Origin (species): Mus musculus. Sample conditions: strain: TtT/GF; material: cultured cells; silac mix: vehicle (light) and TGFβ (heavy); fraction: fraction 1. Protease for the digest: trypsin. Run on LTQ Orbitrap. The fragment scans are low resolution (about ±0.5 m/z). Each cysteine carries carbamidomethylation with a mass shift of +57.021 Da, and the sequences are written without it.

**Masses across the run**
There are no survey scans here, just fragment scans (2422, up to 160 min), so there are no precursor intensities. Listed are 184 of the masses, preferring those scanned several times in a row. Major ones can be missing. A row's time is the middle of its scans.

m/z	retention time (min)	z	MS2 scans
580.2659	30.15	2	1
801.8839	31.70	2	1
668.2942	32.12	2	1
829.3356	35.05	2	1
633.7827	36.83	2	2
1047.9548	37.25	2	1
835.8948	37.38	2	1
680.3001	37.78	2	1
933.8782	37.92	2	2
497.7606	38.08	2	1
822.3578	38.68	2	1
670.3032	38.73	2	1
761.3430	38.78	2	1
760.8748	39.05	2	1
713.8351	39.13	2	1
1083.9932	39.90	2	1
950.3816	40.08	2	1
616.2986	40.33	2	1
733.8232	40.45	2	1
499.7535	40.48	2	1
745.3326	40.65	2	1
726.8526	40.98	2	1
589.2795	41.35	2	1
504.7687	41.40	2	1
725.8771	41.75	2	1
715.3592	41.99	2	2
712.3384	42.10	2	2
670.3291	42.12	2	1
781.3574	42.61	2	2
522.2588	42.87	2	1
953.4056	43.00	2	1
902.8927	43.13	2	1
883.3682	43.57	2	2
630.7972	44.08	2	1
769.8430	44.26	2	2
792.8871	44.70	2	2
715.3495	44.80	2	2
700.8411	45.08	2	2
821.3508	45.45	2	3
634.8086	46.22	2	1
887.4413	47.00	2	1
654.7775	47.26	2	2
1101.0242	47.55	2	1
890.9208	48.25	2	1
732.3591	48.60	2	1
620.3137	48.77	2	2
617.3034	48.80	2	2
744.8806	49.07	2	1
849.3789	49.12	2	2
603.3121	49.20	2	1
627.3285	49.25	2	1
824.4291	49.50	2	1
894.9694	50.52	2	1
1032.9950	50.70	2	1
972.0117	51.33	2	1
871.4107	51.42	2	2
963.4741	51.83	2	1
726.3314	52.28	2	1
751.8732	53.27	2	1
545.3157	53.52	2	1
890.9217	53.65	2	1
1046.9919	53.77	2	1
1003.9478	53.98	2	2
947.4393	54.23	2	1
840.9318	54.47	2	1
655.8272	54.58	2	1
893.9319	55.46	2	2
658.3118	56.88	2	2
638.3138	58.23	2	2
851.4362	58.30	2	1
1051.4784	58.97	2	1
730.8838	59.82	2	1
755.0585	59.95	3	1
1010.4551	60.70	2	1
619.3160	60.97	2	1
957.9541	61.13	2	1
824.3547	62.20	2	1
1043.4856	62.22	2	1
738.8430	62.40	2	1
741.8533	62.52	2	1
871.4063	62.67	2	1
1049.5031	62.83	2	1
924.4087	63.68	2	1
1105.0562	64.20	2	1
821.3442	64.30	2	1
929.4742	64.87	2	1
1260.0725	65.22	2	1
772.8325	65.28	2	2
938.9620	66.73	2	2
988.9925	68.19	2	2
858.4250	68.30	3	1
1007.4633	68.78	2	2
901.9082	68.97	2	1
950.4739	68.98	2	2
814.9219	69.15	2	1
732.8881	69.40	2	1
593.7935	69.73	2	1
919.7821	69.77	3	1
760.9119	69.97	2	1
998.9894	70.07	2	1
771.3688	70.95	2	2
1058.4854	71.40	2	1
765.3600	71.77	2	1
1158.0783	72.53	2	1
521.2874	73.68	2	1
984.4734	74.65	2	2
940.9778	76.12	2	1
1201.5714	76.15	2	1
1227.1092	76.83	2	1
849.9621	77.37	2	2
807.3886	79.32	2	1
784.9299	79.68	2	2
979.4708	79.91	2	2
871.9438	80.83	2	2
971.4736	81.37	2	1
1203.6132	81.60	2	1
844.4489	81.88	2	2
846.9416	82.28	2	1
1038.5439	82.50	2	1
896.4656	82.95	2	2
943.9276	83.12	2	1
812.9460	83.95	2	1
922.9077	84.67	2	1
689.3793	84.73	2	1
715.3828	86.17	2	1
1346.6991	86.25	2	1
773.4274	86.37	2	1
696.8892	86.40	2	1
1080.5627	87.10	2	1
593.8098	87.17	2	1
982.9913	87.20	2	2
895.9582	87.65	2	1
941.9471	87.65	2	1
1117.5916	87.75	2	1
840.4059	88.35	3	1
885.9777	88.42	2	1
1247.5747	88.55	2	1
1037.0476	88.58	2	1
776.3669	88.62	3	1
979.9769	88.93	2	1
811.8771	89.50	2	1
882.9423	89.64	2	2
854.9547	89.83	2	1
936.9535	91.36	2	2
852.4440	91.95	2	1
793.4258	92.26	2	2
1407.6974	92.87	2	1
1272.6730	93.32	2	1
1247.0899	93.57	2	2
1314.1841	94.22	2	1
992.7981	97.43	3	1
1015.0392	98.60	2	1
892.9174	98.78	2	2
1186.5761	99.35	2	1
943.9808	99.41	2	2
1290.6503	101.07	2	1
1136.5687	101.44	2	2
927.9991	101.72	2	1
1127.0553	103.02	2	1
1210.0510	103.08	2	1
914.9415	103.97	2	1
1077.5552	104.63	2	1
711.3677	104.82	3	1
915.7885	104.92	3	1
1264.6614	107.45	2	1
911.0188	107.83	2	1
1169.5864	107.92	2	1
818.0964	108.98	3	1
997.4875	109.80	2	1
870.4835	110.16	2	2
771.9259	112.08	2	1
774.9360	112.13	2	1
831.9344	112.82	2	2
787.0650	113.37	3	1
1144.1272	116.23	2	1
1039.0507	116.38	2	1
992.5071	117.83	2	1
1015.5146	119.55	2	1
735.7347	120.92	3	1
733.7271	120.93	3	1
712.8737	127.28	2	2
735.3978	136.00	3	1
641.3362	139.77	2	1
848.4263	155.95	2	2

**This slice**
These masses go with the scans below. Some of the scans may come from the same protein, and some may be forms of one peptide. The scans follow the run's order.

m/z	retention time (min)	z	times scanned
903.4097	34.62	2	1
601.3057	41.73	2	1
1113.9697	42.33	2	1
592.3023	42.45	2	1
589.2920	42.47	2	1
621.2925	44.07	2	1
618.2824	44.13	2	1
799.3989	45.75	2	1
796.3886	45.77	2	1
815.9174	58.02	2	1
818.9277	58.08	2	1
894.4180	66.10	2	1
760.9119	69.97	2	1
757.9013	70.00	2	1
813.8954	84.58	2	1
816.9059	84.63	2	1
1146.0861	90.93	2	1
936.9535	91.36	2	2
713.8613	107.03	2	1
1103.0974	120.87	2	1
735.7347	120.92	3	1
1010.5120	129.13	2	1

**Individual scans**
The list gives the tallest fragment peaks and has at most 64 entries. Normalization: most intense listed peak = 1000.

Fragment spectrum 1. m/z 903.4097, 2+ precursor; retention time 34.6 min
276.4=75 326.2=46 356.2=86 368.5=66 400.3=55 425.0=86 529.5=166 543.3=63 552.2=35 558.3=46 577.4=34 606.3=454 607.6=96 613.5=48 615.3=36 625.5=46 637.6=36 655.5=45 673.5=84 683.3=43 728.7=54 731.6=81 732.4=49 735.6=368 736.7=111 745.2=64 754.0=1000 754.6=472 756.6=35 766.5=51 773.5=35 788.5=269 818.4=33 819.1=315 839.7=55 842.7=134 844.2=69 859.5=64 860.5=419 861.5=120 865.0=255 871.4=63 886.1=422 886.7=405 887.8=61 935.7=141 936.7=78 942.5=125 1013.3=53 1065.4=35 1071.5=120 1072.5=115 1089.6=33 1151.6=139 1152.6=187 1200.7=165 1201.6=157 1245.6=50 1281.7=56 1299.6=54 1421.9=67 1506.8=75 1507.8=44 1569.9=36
Identified fragments: 606.3 -> y6 | 735.6 -> y7 +E | 935.7 -> y9 +AE | 1151.6 -> y11 +SE | 1506.8 -> y14 +PEE | 754.0 -> y14^2+ | 818.4 -> y15^2+ +E | 655.5 -> b6 | 871.4 -> b8 +SE | 942.5 -> b9 +A | 1071.5 -> b10 +E | 1200.7 -> b11 +E | 637.6 -> b6-18 | 1421.9 -> b14-18 | 736.7 -> y7 isotope | 936.7 -> y9 isotope | 1201.6 -> b11 isotope | 1507.8 -> y14 isotope
Hits:
1. VAEPEESEAEEPAAEGR[Label:13C(6)] (0.85)
Source protein: Matrix-remodeling-associated protein 7 (Mxra7, Q9CZH7)

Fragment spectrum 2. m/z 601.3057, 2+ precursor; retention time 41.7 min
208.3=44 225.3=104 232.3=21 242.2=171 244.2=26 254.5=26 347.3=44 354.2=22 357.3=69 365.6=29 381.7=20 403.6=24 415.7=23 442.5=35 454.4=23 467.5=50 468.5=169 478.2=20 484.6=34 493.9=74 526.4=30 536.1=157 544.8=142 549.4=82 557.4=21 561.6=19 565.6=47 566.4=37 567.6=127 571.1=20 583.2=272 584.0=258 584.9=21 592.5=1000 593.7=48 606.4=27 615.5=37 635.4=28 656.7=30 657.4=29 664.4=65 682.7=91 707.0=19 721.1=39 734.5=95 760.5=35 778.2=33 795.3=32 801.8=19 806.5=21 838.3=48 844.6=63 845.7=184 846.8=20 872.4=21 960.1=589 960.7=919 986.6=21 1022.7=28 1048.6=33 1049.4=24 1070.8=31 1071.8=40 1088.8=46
Identified fragments: 468.5 -> y4 | 567.6 -> y5 +V | 682.7 -> y6 +D | 845.7 -> y7 +Y | 960.7 -> y8 +D | 1088.8 -> y9 +Q | 544.8 -> y9^2+ | 242.2 -> b2 +IQ | 357.3 -> b3 +D | 635.4 -> b5 +YD | 734.5 -> b6 +V | 1070.8 -> y9-18 | 536.1 -> y9-18^2+ | 225.3 -> b2-17 | 592.5 -> precursor-18^2+ | 846.8 -> y7 isotope
Hits:
1. IQDYDVSLDK[Label:13C(6)] (0.99)
Source protein: Ubiquitin carboxyl-terminal hydrolase 7 (Usp7, Q6A4J8)

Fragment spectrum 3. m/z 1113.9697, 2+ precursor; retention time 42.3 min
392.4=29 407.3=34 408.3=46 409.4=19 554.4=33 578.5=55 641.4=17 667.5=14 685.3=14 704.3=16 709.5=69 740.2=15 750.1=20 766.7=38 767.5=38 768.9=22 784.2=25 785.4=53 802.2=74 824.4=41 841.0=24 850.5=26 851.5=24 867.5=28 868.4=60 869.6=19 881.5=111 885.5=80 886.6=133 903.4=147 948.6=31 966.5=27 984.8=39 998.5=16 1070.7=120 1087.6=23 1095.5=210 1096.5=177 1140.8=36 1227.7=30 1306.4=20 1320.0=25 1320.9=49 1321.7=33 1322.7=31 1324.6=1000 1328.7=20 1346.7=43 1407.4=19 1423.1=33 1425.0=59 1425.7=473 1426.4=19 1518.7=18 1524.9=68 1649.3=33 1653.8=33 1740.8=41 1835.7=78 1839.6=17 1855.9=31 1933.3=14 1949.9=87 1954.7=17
Identified fragments: 392.4 -> y3 +NPR[Label:13C(6)] | 578.5 -> y5 +AD | 709.5 -> y6 +M | 824.4 -> y7 +D | 881.5 -> y8 +G | 1227.7 -> y11 +SCV | 1324.6 -> y12 +P | 1425.7 -> y13 +T | 1524.9 -> y14 +V | 1653.8 -> y15 +E | 1740.8 -> y16 +S | 1855.9 -> y17 +D | 802.2 -> b7 | 903.4 -> b8 +T | 1087.6 -> b10 +PS | 1346.7 -> b12 +CV | 1518.7 -> b14 +GD | 1835.7 -> b17 +MAD | 1949.9 -> b18 +N | 685.3 -> b6-18 | 784.2 -> b7-18 | 785.4 -> b7-17 | 885.5 -> b8-18 | 886.6 -> b8-17 | 1070.7 -> b10-17 | 1328.7 -> b12-18
Hits:
1. NQEDSEVTPSCVGDMADNPR[Label:13C(6)] (0.99)
Source protein: Septin-9 (Septin9, Q80UG5)

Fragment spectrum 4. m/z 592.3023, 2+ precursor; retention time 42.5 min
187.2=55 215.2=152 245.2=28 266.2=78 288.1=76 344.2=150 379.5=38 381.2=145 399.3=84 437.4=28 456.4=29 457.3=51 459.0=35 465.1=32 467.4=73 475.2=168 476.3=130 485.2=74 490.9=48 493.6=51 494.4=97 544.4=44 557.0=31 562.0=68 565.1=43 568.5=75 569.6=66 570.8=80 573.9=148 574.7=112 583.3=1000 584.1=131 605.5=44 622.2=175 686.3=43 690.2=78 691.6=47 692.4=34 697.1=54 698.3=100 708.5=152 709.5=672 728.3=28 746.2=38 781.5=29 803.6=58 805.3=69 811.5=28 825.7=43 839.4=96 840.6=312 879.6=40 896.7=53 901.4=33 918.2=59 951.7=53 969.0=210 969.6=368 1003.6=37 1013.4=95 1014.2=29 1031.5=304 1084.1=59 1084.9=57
Identified fragments: 266.2 -> y2 +IK[Label:13C(6)] | 494.4 -> y4 +DI | 709.5 -> y6 +SQ | 840.6 -> y7 +M | 969.6 -> y8 +E | 215.2 -> b2 +VD | 344.2 -> b3 +E | 475.2 -> b4 +M | 805.3 -> b7 +SQD | 1031.5 -> b9 +II | 605.5 -> y5-17 | 691.6 -> y6-18 | 457.3 -> b4-18 | 901.4 -> b8-17 | 1013.4 -> b9-18 | 187.2 -> a2 | 1003.6 -> a9 | 583.3 -> precursor-18^2+
Hits:
1. VDEMSQDIIK[Label:13C(6)] (0.99)
Source protein: Eukaryotic translation initiation factor 3 subunit H (Eif3h, Q91WK2)

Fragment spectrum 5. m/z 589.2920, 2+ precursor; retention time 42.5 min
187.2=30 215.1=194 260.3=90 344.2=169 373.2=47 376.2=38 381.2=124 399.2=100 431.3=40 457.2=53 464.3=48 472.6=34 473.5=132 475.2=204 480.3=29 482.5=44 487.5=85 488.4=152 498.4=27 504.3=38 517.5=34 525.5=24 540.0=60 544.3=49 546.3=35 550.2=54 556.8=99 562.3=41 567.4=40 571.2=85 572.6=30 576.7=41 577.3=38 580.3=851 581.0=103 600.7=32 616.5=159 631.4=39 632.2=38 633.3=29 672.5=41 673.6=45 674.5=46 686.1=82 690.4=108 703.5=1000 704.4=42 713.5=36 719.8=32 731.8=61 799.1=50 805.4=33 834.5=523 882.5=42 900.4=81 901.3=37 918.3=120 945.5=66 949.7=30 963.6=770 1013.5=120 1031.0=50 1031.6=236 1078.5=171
Against scan 4, the neutral mass is about 6.02 Da lighter. Shared peaks include that scan's b2, b3, b4, b7 and b9. Shifted by that mass: scan 4's y2 to 260.3, y4 to 488.4, y6 to 703.5, y7 to 834.5, y8 to 963.6.
Identified fragments: 260.3 -> y2 +IK | 373.2 -> y3 +I | 488.4 -> y4 +D | 616.5 -> y5 +Q | 703.5 -> y6 +S | 834.5 -> y7 +M | 963.6 -> y8 +E | 482.5 -> y8^2+ | 1078.5 -> y9 +D | 540.0 -> y9^2+ | 215.1 -> b2 +VD | 344.2 -> b3 +E | 475.2 -> b4 +M | 562.3 -> b5 +S | 690.4 -> b6 +Q | 805.4 -> b7 +D | 918.3 -> b8 +I | 1031.6 -> b9 +I | 945.5 -> y8-18 | 473.5 -> y8-18^2+ | 457.2 -> b4-18 | 544.3 -> b5-18 | 900.4 -> b8-18 | 1013.5 -> b9-18 | 187.2 -> a2 | 580.3 -> precursor-18^2+ | 704.4 -> y6 isotope
Hits:
1. VDEMSQDIIK (0.99)
Source protein: Eukaryotic translation initiation factor 3 subunit H (Eif3h, Q91WK2)

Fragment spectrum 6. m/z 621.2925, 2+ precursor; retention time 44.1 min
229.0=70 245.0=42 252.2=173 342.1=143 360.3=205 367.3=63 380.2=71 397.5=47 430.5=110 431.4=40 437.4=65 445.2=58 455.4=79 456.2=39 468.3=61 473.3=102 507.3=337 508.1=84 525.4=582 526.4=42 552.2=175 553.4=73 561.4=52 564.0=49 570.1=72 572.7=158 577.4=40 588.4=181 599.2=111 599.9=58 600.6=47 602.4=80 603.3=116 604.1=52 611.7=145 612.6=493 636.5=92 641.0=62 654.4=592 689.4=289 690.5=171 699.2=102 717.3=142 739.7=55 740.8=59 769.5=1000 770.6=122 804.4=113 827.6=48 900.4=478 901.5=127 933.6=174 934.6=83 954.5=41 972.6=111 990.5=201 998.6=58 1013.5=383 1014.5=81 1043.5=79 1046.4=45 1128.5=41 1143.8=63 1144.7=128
Identified fragments: 252.2 -> y2 +AR[Label:13C(6)] | 367.3 -> y3 +D | 468.3 -> y4 +T | 525.4 -> y5 +G | 654.4 -> y6 +E | 769.5 -> y7 +D | 900.4 -> y8 +M | 1013.5 -> y9 +L | 507.3 -> y9^2+ | 1128.5 -> y10 +D | 473.3 -> b4 | 588.4 -> b5 +D | 717.3 -> b6 +E | 990.5 -> b9 +GTD | 455.4 -> b4-18 | 1043.5 -> b10-18 | 689.4 -> a6 | 612.6 -> precursor-18^2+ | 526.4 -> y5 isotope | 770.6 -> y7 isotope | 901.5 -> y8 isotope | 1014.5 -> y9 isotope
Hits:
1. LDLMDEGTDAR[Label:13C(6)] (0.99)
Source protein: Dynamin-1 (Dnm1, P39053) (or a close relative)

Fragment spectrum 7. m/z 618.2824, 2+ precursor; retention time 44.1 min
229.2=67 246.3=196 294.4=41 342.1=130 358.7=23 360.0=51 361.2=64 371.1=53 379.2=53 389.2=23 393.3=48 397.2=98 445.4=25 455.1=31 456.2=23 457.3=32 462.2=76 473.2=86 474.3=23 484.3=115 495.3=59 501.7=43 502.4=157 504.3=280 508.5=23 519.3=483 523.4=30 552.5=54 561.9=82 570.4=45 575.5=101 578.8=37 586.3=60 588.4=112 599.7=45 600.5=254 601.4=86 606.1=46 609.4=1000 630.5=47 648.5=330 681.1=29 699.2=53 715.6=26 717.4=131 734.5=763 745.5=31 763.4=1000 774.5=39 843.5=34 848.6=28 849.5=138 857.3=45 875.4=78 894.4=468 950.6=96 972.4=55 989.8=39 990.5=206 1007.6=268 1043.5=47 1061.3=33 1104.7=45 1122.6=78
Relative to scan 6, this peptide measures about 6.02 Da lighter. The peaks in common include scan 6's b4, b5, b6 and b9. Moved by the same mass: scan 6's y2 to 246.3, y3 to 361.2, y4 to 462.2, y5 to 519.3, y6 to 648.5.
Identified fragments: 246.3 -> y2 +AR | 361.2 -> y3 +D | 462.2 -> y4 +T | 519.3 -> y5 +G | 648.5 -> y6 +E | 763.4 -> y7 +D | 894.4 -> y8 +M | 1007.6 -> y9 +L | 504.3 -> y9^2+ | 1122.6 -> y10 +D | 561.9 -> y10^2+ | 342.1 -> b3 +LDL | 473.2 -> b4 +M | 588.4 -> b5 +D | 717.4 -> b6 +E | 774.5 -> b7 +G | 875.4 -> b8 +T | 990.5 -> b9 +D | 502.4 -> y5-17 | 630.5 -> y6-18 | 1104.7 -> y10-18 | 570.4 -> b5-18 | 857.3 -> b8-18 | 972.4 -> b9-18 | 1043.5 -> b10-18 | 609.4 -> precursor-18^2+ | 474.3 -> b4 isotope
Hits:
1. LDLMDEGTDAR (0.99)
Source protein: Dynamin-1 (Dnm1, P39053) (or a close relative)

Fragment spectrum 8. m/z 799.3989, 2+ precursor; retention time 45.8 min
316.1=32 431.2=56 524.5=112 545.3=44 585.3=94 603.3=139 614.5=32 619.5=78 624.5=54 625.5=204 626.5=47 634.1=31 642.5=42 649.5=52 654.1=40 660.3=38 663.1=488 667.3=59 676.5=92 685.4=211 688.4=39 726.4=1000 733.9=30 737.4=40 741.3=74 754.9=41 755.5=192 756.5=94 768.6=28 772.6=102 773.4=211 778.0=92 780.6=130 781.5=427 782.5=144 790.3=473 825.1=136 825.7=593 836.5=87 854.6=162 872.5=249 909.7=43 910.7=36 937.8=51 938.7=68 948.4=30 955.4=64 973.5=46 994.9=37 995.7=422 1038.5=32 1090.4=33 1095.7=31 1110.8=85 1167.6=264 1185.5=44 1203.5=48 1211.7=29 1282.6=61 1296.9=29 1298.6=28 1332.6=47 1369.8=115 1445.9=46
Identified fragments: 524.5 -> y4 | 625.5 -> y5 +T | 726.4 -> y6 +T | 825.7 -> y7 +V | 938.7 -> y8 +L | 995.7 -> y9 +G | 1110.8 -> y10 +D | 1167.6 -> y11 +G | 1369.8 -> y13 +SD | 685.4 -> y13^2+ | 316.1 -> b3 +IDS | 431.2 -> b4 +D | 603.3 -> b6 +GD | 660.3 -> b7 +G | 773.4 -> b8 +L | 872.5 -> b9 +V | 973.5 -> b10 +T | 1203.5 -> b12 +TE | 1332.6 -> b13 +E | 1445.9 -> b14 +L | 676.5 -> y13-18^2+ | 585.3 -> b6-18 | 755.5 -> b8-18 | 854.6 -> b9-18 | 1185.5 -> b12-18 | 790.3 -> precursor-18^2+ | 626.5 -> y5 isotope | 756.5 -> b8-18 isotope
Hits:
1. IDSDGDGLVTTEELK[Label:13C(6)] (0.99)
Source protein: Reticulocalbin-1 (Rcn1, Q05186)

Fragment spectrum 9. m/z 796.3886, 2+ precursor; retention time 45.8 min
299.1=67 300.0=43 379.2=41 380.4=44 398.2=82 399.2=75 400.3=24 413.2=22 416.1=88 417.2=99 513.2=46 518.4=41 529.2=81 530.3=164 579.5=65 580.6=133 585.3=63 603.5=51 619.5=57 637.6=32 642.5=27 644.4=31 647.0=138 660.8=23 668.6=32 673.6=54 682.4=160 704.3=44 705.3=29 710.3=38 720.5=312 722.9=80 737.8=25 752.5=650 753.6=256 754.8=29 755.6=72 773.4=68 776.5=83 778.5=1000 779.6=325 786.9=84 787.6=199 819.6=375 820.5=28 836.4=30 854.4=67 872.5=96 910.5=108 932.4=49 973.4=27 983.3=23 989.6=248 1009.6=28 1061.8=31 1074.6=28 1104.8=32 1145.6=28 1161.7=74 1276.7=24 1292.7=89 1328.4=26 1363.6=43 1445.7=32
Against scan 8, the neutral mass is about 6.02 Da lighter. The peaks in common include scan 8's b8, b9 and b14. Moved by the same mass: that scan's y4 to 518.4, y5 to 619.5, y6 to 720.5, y7 to 819.6, y9 to 989.6.
Identified fragments: 518.4 -> y4 | 619.5 -> y5 +T | 720.5 -> y6 +T | 819.6 -> y7 +V | 989.6 -> y9 +GL | 1104.8 -> y10 +D | 1161.7 -> y11 +G | 1276.7 -> y12 +D | 682.4 -> y13^2+ +S | 773.4 -> b8 | 872.5 -> b9 +V | 1074.6 -> b11 +TT | 1445.7 -> b14 +EEL | 413.2 -> b4-18 | 585.3 -> b6-18 | 854.4 -> b9-18 | 787.6 -> precursor-18^2+ | 820.5 -> y7 isotope
Hits:
1. IDSDGDGLVTTEELK (0.99)
Source protein: Reticulocalbin-1 (Rcn1, Q05186)

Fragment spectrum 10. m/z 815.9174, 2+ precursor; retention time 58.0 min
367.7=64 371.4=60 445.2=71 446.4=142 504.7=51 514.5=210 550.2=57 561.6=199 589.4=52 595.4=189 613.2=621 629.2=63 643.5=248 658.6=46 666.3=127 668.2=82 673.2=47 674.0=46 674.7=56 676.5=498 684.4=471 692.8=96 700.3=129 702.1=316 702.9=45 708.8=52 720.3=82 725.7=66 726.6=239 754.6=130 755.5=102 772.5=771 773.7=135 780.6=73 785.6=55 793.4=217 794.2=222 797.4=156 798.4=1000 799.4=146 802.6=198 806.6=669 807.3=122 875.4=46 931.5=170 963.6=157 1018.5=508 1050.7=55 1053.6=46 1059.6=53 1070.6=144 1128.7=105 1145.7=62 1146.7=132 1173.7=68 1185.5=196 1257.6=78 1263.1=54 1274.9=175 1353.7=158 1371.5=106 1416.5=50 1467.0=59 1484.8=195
Identified fragments: 446.4 -> y4 | 561.6 -> y5 +D | 674.7 -> y6 +L | 802.6 -> y7 +Q | 931.5 -> y8 +E | 1018.5 -> y9 +S | 1146.7 -> y10 +Q | 1274.9 -> y11 +Q | 702.1 -> y12^2+ +Q | 613.2 -> b5 | 700.3 -> b6 +S | 1070.6 -> b9 +EQL | 1185.5 -> b10 +D | 1371.5 -> b12 +SV | 1484.8 -> b13 +L | 785.6 -> y7-17 | 1128.7 -> y10-18 | 1257.6 -> y11-17 | 595.4 -> b5-18 | 1053.6 -> b9-17 | 1353.7 -> b12-18 | 806.6 -> precursor-18^2+
Hits:
1. DLQQQSEQLDSVLK (0.99)
Source protein: Synaptosomal-associated protein 47 (Snap47, Q8R570)

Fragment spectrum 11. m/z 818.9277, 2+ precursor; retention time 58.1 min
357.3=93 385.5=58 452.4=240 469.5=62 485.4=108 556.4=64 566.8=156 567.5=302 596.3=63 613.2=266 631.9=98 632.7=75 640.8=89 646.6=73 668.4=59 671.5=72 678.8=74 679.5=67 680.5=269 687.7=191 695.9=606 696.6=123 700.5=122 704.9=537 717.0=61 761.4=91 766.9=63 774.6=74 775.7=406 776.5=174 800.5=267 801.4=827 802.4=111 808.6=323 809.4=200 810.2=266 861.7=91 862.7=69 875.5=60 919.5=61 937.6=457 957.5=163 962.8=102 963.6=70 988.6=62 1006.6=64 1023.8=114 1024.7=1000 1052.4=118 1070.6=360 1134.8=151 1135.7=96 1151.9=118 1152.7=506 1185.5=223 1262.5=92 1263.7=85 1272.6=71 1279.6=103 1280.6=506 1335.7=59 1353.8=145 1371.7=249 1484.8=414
Compared with scan 10, this peptide measures about 6.02 Da heavier. Recurring here: scan 10's b6, b9, b10, b12 and b13. Moved by the same mass: that scan's y4 to 452.4, y5 to 567.5, y6 to 680.5, y7 to 808.6, y8 to 937.6.
Identified fragments: 452.4 -> y4 | 567.5 -> y5 +D | 680.5 -> y6 +L | 808.6 -> y7 +Q | 937.6 -> y8 +E | 469.5 -> y8^2+ | 1024.7 -> y9 +S | 1152.7 -> y10 +Q | 1280.6 -> y11 +Q | 704.9 -> y12^2+ +Q | 761.4 -> y13^2+ +L | 357.3 -> b3 +DLQ | 485.4 -> b4 +Q | 700.5 -> b6 +QS | 957.5 -> b8 +EQ | 1070.6 -> b9 +L | 1185.5 -> b10 +D | 1272.6 -> b11 +S | 1371.7 -> b12 +V | 1484.8 -> b13 +L | 919.5 -> y8-18 | 1006.6 -> y9-18 | 631.9 -> y11-18^2+ | 596.3 -> b5-17 | 810.2 -> precursor-18^2+ | 809.4 -> y7 isotope
Hits:
1. DLQQQSEQLDSVLK[Label:13C(6)] (0.99)
Source protein: Synaptosomal-associated protein 47 (Snap47, Q8R570)

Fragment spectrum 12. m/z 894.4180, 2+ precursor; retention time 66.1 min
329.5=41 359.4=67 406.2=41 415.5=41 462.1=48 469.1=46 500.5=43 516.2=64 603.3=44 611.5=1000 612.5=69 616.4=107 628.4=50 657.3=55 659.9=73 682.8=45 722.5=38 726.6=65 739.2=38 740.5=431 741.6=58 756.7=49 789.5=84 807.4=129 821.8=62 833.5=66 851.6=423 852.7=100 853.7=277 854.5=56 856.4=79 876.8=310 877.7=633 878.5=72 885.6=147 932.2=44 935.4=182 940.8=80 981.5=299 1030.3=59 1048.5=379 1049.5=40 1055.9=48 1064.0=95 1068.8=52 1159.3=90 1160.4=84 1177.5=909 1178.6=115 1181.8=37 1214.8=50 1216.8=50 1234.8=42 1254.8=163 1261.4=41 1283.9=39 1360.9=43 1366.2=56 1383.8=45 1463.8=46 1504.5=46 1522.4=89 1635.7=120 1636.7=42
Identified fragments: 611.5 -> y5 | 740.5 -> y6 +E | 853.7 -> y7 +L | 981.5 -> y8 +Q | 1254.8 -> y10 +CI | 1383.8 -> y11 +E | 807.4 -> b6 | 935.4 -> b7 +Q | 1048.5 -> b8 +L | 1177.5 -> b9 +E | 1522.4 -> b12 +PTF | 1635.7 -> b13 +I | 722.5 -> y6-18 | 516.2 -> b4-18 | 789.5 -> b6-18 | 1159.3 -> b9-18 | 885.6 -> precursor-18^2+ | 612.5 -> y5 isotope | 741.6 -> y6 isotope | 1049.5 -> b8 isotope | 1178.6 -> b9 isotope | 1636.7 -> b13 isotope
Hits:
1. DCEECIQLEPTFIK[Label:13C(6)] (0.99)
Source protein: Stress-induced-phosphoprotein 1 (Stip1, Q60864)

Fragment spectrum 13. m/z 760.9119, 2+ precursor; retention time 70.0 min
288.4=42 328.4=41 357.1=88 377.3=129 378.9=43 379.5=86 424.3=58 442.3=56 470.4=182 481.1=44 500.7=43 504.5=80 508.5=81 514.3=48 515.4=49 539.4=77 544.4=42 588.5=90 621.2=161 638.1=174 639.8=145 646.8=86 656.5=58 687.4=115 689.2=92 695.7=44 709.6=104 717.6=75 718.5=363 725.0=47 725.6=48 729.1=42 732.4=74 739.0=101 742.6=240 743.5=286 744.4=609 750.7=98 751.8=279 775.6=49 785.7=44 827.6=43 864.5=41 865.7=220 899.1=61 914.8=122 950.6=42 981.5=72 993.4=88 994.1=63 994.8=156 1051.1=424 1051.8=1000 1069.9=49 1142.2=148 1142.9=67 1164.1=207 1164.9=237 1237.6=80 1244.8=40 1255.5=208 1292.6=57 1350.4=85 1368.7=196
Identified fragments: 379.5 -> y3 +LLK[Label:13C(6)] | 508.5 -> y4 +E | 750.7 -> y6 +EL | 865.7 -> y7 +D | 994.8 -> y8 +E | 1051.8 -> y9 +G | 1164.9 -> y10 +I | 1292.6 -> y11 +Q | 646.8 -> y11^2+ | 357.1 -> b3 +LDQ | 470.4 -> b4 +I | 656.5 -> b6 +GE | 1255.5 -> b11 | 1368.7 -> b12 +L | 732.4 -> y6-18 | 1237.6 -> b11-18 | 442.3 -> a4 | 743.5 -> a7 | 751.8 -> precursor-18^2+
Hits:
1. LDQIGEDELELLK[Label:13C(6)] (0.99)
Source protein: Thioredoxin domain-containing protein 9 (Txndc9, Q9CQ79)

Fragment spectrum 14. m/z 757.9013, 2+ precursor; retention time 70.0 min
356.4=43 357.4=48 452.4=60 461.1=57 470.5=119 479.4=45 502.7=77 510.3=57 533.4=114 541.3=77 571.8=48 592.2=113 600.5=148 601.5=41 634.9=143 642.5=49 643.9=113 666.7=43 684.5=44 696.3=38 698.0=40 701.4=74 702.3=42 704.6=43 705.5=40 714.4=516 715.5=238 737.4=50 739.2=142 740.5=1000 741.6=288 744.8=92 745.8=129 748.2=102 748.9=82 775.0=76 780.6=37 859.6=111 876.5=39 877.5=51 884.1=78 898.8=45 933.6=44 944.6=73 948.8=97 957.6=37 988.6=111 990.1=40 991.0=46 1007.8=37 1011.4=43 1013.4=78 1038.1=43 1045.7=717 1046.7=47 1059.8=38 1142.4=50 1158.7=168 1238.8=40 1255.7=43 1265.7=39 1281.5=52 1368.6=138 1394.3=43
Against scan 13, this peptide measures about 6.02 Da lighter. Shared peaks include that scan's b3, b4, b11 and b12. Shifted by that mass, divided by the ion's charge: that scan's y7 to 859.6, y8 to 988.6, y9 to 1045.7, y10 to 1158.7, y11^2+ to 643.9.
Identified fragments: 859.6 -> y7 | 988.6 -> y8 +E | 1045.7 -> y9 +G | 1158.7 -> y10 +I | 643.9 -> y11^2+ +Q | 701.4 -> y12^2+ +D | 357.4 -> b3 +LDQ | 470.5 -> b4 +I | 1013.4 -> b9 | 1142.4 -> b10 +E | 1255.7 -> b11 +L | 1368.6 -> b12 +L | 356.4 -> y3-17 | 634.9 -> y11-18^2+ | 452.4 -> b4-18 | 510.3 -> b5-17 | 748.9 -> precursor-18^2+ | 1046.7 -> y9 isotope
Hits:
1. LDQIGEDELELLK (0.99)
Source protein: Thioredoxin domain-containing protein 9 (Txndc9, Q9CQ79)

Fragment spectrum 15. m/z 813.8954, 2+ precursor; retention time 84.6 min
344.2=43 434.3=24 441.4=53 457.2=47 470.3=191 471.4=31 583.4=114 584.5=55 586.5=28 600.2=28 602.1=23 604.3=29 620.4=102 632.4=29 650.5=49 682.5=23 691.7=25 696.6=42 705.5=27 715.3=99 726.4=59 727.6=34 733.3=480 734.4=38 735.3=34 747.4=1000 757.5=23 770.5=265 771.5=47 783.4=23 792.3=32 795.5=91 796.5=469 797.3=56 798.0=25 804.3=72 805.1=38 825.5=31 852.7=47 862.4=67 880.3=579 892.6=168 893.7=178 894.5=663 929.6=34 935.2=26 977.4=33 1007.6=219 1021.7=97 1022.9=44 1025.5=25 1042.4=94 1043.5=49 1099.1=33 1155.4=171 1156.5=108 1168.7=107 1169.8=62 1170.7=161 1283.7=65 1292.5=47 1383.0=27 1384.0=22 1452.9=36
Identified fragments: 650.5 -> y5 | 747.4 -> y6 +P | 894.5 -> y7 +F | 1007.6 -> y8 +L | 1170.7 -> y9 +Y | 1283.7 -> y10 +L | 344.2 -> b3 +DEV | 457.2 -> b4 +L | 620.4 -> b5 +Y | 733.3 -> b6 +L | 880.3 -> b7 +F | 977.4 -> b8 +P | 632.4 -> y5-18 | 715.3 -> b6-18 | 705.5 -> a6 | 805.1 -> precursor-18^2+ | 734.4 -> b6 isotope
Hits:
1. DEVLYLFPSDLCR (0.99)
Source protein: Lysosome membrane protein 2 (Scarb2, O35114)

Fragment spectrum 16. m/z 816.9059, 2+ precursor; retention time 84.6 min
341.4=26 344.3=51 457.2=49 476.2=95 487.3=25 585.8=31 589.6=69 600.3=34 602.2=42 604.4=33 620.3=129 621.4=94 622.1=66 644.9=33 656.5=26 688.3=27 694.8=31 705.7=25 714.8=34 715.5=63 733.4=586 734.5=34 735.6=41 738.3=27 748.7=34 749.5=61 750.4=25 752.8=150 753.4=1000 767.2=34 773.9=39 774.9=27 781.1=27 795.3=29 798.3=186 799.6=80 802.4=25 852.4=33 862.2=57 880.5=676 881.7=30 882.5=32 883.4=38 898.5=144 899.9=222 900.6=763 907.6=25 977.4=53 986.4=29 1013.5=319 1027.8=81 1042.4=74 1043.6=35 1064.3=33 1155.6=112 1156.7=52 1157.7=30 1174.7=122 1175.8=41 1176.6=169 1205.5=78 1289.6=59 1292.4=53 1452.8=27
Relative to scan 15, this peptide measures about 6.02 Da heavier. Recurring here: that scan's b3, b4, b5, b6, b7 and b8. Shifted by that mass: that scan's y6 to 753.4, y7 to 900.6, y8 to 1013.5, y9 to 1176.6, y10 to 1289.6.
Identified fragments: 753.4 -> y6 | 900.6 -> y7 +F | 1013.5 -> y8 +L | 1176.6 -> y9 +Y | 1289.6 -> y10 +L | 344.3 -> b3 +DEV | 457.2 -> b4 +L | 620.3 -> b5 +Y | 733.4 -> b6 +L | 880.5 -> b7 +F | 977.4 -> b8 +P | 1452.8 -> b12 | 882.5 -> y7-18 | 883.4 -> y7-17 | 715.5 -> b6-18 | 734.5 -> b6 isotope
Hits:
1. DEVLYLFPSDLCR[Label:13C(6)] (0.99)
Source protein: Lysosome membrane protein 2 (Scarb2, O35114)

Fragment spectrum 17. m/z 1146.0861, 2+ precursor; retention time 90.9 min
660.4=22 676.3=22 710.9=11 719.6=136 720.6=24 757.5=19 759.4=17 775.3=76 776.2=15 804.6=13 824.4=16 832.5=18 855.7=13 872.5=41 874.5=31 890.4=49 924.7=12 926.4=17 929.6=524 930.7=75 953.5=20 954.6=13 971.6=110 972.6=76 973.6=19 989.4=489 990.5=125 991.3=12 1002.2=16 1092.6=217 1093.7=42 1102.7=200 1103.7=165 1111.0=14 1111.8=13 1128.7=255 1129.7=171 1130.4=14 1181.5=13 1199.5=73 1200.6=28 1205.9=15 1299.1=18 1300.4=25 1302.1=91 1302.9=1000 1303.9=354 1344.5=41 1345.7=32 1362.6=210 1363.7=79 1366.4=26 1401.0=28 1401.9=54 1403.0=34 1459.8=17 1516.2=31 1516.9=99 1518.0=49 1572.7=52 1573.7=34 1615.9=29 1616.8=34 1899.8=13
Identified fragments: 719.6 -> y6 | 832.5 -> y7 +L | 929.6 -> y8 +P | 1092.6 -> y9 +Y | 1302.9 -> y11 +PL | 1401.9 -> y12 +V | 1516.9 -> y13 +D | 1615.9 -> y14 +V | 676.3 -> b6 | 775.3 -> b7 +V | 890.4 -> b8 +D | 989.4 -> b9 +V | 1199.5 -> b11 +PL | 1362.6 -> b12 +Y | 1459.8 -> b13 +P | 1572.7 -> b14 +L | 971.6 -> b9-18 | 1344.5 -> b12-18 | 720.6 -> y6 isotope | 776.2 -> b7 isotope | 930.7 -> y8 isotope | 990.5 -> b9 isotope | 1093.7 -> y9 isotope | 1200.6 -> b11 isotope | 1303.9 -> y11 isotope | 1363.7 -> b12 isotope | 1403.0 -> y12 isotope | 1518.0 -> y13 isotope | 1573.7 -> b14 isotope | 1616.8 -> y14 isotope
Hits:
1. DDFLGQVDVPLYPLPTENPR[Label:13C(6)] (0.99)
Source protein: E3 ubiquitin-protein ligase NEDD4 (Nedd4, P46935)

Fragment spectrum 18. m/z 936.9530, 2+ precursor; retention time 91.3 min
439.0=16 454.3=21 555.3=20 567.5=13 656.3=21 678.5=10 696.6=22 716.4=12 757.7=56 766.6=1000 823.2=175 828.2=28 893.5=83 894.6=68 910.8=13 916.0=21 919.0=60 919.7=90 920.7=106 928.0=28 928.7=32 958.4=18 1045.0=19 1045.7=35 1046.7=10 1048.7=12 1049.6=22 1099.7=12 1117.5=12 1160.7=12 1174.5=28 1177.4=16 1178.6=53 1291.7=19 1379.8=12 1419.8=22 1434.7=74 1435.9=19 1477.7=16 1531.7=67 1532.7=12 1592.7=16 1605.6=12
Identified fragments: 454.3 -> y3 +WDK[Label:13C(6)] | 696.6 -> y5 +EL | 1045.7 -> y8 +SFD | 1174.5 -> y9 +E | 1434.7 -> y11 +PY | 1531.7 -> y12 +P | 766.6 -> y12^2+ | 823.2 -> y13^2+ +L | 828.2 -> b7 | 1419.8 -> b12 | 928.0 -> precursor-18^2+ | 1046.7 -> y8 isotope | 1435.9 -> y11 isotope | 1532.7 -> y12 isotope
Hits:
1. LDLPPYESFDELWDK[Label:13C(6)] (0.99)
Source protein: E3 ubiquitin-protein ligase NEDD4 (Nedd4, P46935)

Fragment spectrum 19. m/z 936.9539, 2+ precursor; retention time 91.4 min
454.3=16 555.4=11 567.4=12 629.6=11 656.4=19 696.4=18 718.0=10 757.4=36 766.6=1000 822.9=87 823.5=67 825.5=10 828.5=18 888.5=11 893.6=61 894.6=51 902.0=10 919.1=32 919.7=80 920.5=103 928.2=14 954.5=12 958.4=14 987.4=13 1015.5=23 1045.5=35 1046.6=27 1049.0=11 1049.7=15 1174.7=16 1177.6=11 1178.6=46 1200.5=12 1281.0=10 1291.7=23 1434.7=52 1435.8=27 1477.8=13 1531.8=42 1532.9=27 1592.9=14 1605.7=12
Same precursor as scan 18 and at about the same time. Recurring here: scan 18's y3, y5, y8, y11, y12, y12^2+ and y13^2+.
Identified fragments: 454.3 -> y3 +WDK[Label:13C(6)] | 696.4 -> y5 +EL | 1045.5 -> y8 +SFD | 1434.7 -> y11 +PYE | 1531.8 -> y12 +P | 766.6 -> y12^2+ | 822.9 -> y13^2+ +L | 1177.6 -> b10 | 757.4 -> y12-18^2+ | 1046.6 -> y8 isotope | 1435.8 -> y11 isotope | 1532.9 -> y12 isotope
Hits:
1. LDLPPYESFDELWDK[Label:13C(6)] (0.99)
Source protein: E3 ubiquitin-protein ligase NEDD4 (Nedd4, P46935)

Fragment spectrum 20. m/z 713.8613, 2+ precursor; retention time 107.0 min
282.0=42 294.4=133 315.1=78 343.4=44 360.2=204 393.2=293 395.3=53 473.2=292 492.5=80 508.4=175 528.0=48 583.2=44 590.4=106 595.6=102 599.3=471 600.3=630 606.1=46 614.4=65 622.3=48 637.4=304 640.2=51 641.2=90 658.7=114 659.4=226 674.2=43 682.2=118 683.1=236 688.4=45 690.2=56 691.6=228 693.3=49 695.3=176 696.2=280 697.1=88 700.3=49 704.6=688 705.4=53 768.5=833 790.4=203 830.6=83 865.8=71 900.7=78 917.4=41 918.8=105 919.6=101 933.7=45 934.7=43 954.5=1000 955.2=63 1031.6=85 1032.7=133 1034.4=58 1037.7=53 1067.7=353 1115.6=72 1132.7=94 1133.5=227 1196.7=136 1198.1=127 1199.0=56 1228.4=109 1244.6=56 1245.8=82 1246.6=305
Identified fragments: 294.4 -> y2 +IR[Label:13C(6)] | 393.2 -> y3 +V | 508.4 -> y4 +D | 637.4 -> y5 +E | 768.5 -> y6 +M | 954.5 -> y7 +W | 1067.7 -> y8 +L | 600.3 -> y9^2+ +M | 360.2 -> b3 +DLM | 473.2 -> b4 +L | 659.4 -> b5 +W | 790.4 -> b6 +M | 1034.4 -> b8 +ED | 1133.5 -> b9 +V | 1246.6 -> b10 +I | 1115.6 -> b9-18 | 704.6 -> precursor-18^2+
Hits:
1. DLMLWMEDVIR[Label:13C(6)] (0.99)
Source protein: Spectrin beta chain, non-erythrocytic 1 (Sptbn1, Q62261)

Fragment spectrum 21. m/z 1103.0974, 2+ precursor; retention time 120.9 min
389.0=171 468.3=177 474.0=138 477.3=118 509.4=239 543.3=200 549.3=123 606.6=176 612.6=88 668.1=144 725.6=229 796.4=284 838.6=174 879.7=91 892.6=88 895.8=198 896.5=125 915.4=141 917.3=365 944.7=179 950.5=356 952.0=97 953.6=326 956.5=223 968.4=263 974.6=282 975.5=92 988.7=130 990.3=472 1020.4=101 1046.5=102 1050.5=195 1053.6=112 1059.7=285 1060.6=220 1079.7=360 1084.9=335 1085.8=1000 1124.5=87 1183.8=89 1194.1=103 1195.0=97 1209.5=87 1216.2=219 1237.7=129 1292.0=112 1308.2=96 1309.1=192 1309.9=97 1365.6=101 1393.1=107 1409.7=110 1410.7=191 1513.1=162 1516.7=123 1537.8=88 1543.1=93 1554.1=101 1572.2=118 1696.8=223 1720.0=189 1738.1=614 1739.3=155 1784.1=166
Identified fragments: 509.4 -> y4 | 725.6 -> y6 +TD | 796.4 -> y7 +A | 968.4 -> y9 +AT | 1738.1 -> y16 | 468.3 -> b5 | 896.5 -> b9 | 1237.7 -> b12 +DLL | 1696.8 -> b17 | 1784.1 -> b18 +S | 1720.0 -> y16-18 | 917.3 -> y17-18^2+ | 1739.3 -> y16 isotope
Hits:
1. DPAALPALFDLLATATDSQIR[Label:13C(6)] (0.98)
Source protein: Importin-4 (Ipo4, Q8VI75)

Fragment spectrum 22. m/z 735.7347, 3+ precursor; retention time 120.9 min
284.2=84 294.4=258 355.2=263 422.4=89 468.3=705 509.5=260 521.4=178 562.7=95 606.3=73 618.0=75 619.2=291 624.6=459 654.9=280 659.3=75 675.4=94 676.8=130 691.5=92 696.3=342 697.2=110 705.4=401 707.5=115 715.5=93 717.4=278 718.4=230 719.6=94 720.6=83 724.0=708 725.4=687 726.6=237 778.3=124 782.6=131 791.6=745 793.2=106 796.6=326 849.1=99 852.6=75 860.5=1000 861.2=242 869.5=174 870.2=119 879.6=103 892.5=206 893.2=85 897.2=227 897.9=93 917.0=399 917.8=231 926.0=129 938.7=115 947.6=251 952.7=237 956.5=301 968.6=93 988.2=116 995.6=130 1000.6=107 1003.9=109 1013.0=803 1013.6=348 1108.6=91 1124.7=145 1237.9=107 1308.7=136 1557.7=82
Same neutral mass as scan 21, in a different charge state and at about the same time. Shared peaks include scan 21's b5, b12, y4, y6, y7 and y9.
Identified fragments: 294.4 -> y2 +IR[Label:13C(6)] | 422.4 -> y3 +Q | 509.5 -> y4 +S | 624.6 -> y5 +D | 725.4 -> y6 +T | 796.6 -> y7 +A | 968.6 -> y9 +AT | 869.5 -> y16^2+ | 926.0 -> y17^2+ +L | 284.2 -> b3 +DPA | 355.2 -> b4 +A | 468.3 -> b5 +L | 1124.7 -> b11 | 1237.9 -> b12 +L | 1308.7 -> b13 +A | 705.4 -> b14^2+ +T | 791.6 -> b16^2+ +AT | 849.1 -> b17^2+ +D | 892.5 -> b18^2+ +S | 956.5 -> b19^2+ +Q | 1013.0 -> b20^2+ +I | 606.3 -> y5-18 | 707.5 -> y6-18 | 952.7 -> y18-18^2+ | 988.2 -> y19-18^2+ | 782.6 -> b16-18^2+ | 947.6 -> b19-18^2+
Hits:
1. DPAALPALFDLLATATDSQIR[Label:13C(6)] (0.99)
Source protein: Importin-4 (Ipo4, Q8VI75)

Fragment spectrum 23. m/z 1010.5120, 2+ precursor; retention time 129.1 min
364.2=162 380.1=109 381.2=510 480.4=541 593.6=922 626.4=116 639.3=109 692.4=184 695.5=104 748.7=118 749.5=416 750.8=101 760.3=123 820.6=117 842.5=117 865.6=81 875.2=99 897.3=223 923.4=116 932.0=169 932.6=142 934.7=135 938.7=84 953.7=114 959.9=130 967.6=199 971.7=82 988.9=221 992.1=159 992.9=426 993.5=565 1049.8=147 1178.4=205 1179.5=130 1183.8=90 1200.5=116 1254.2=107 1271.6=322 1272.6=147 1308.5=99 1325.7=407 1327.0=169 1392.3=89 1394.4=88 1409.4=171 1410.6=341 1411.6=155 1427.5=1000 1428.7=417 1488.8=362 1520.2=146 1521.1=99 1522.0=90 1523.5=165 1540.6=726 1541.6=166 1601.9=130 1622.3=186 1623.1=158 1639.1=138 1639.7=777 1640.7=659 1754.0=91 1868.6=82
Identified fragments: 381.2 -> y3 +NNK[Label:13C(6)] | 480.4 -> y4 +V | 593.6 -> y5 +I | 692.4 -> y6 +V | 749.5 -> y7 +G | 820.6 -> y8 +A | 934.7 -> y9 +N | 1049.8 -> y10 +D | 1178.4 -> y11 +E | 1325.7 -> y12 +F | 1488.8 -> y13 +Y | 1601.9 -> y14 +L | 875.2 -> y15^2+ +F | 695.5 -> b6 | 842.5 -> b7 +F | 971.7 -> b8 +E | 1200.5 -> b10 +DN | 1271.6 -> b11 +A | 1427.5 -> b13 +GV | 1540.6 -> b14 +I | 1639.7 -> b15 +V | 1754.0 -> b16 +N | 364.2 -> y3-17 | 1410.6 -> b13-17 | 1179.5 -> y11 isotope | 1272.6 -> b11 isotope | 1411.6 -> b13-17 isotope | 1428.7 -> b13 isotope | 1541.6 -> b14 isotope | 1640.7 -> b15 isotope
Hits:
1. DGVFLYFEDNAGVIVNNK[Label:13C(6)] (0.99)
Source protein: Large ribosomal subunit protein uL14 (Rpl23, P62830)

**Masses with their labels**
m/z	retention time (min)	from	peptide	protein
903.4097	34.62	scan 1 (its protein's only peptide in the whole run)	VAEPEESEAEEPAAEGR[Label:13C(6)]	Mxra7 (rests on one peptide)
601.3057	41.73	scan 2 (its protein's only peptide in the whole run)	IQDYDVSLDK[Label:13C(6)]	Usp7 (rests on one peptide)
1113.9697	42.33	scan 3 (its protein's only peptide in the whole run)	NQEDSEVTPSCVGDMADNPR[Label:13C(6)]	Septin9 (rests on one peptide)
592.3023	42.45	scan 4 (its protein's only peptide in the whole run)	VDEMSQDIIK[Label:13C(6)]	Eif3h (rests on one peptide)
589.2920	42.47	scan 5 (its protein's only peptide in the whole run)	VDEMSQDIIK	Eif3h (rests on one peptide)
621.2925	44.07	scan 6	LDLMDEGTDAR[Label:13C(6)]	Dnm1 (or a close relative)
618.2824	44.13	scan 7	LDLMDEGTDAR	Dnm1 (or a close relative)
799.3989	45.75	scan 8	IDSDGDGLVTTEELK[Label:13C(6)]	Rcn1
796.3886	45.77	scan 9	IDSDGDGLVTTEELK	Rcn1
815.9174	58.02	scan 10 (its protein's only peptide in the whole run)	DLQQQSEQLDSVLK	Snap47 (rests on one peptide)
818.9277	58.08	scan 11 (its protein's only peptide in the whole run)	DLQQQSEQLDSVLK[Label:13C(6)]	Snap47 (rests on one peptide)
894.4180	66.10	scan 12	DCEECIQLEPTFIK[Label:13C(6)]	Stip1
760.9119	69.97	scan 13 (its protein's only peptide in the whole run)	LDQIGEDELELLK[Label:13C(6)]	Txndc9 (rests on one peptide)
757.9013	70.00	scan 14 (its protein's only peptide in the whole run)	LDQIGEDELELLK	Txndc9 (rests on one peptide)
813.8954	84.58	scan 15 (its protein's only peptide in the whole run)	DEVLYLFPSDLCR	Scarb2 (rests on one peptide)
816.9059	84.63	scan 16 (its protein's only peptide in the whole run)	DEVLYLFPSDLCR[Label:13C(6)]	Scarb2 (rests on one peptide)
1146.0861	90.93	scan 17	DDFLGQVDVPLYPLPTENPR[Label:13C(6)]	Nedd4
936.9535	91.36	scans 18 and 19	LDLPPYESFDELWDK[Label:13C(6)]	Nedd4
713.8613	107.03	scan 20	DLMLWMEDVIR[Label:13C(6)]	Sptbn1
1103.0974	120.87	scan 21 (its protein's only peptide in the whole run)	DPAALPALFDLLATATDSQIR[Label:13C(6)]	Ipo4 (rests on one peptide)
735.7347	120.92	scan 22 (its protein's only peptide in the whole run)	DPAALPALFDLLATATDSQIR[Label:13C(6)]	Ipo4 (rests on one peptide)
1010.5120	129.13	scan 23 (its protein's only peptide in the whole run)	DGVFLYFEDNAGVIVNNK[Label:13C(6)]	Rpl23 (rests on one peptide)

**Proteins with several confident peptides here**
- Scans 17, 18 and 19: 2 peptides of E3 ubiquitin-protein ligase NEDD4 (Nedd4, P46935). These scans cover residues 159-178 and 858-872 of its 887 residues.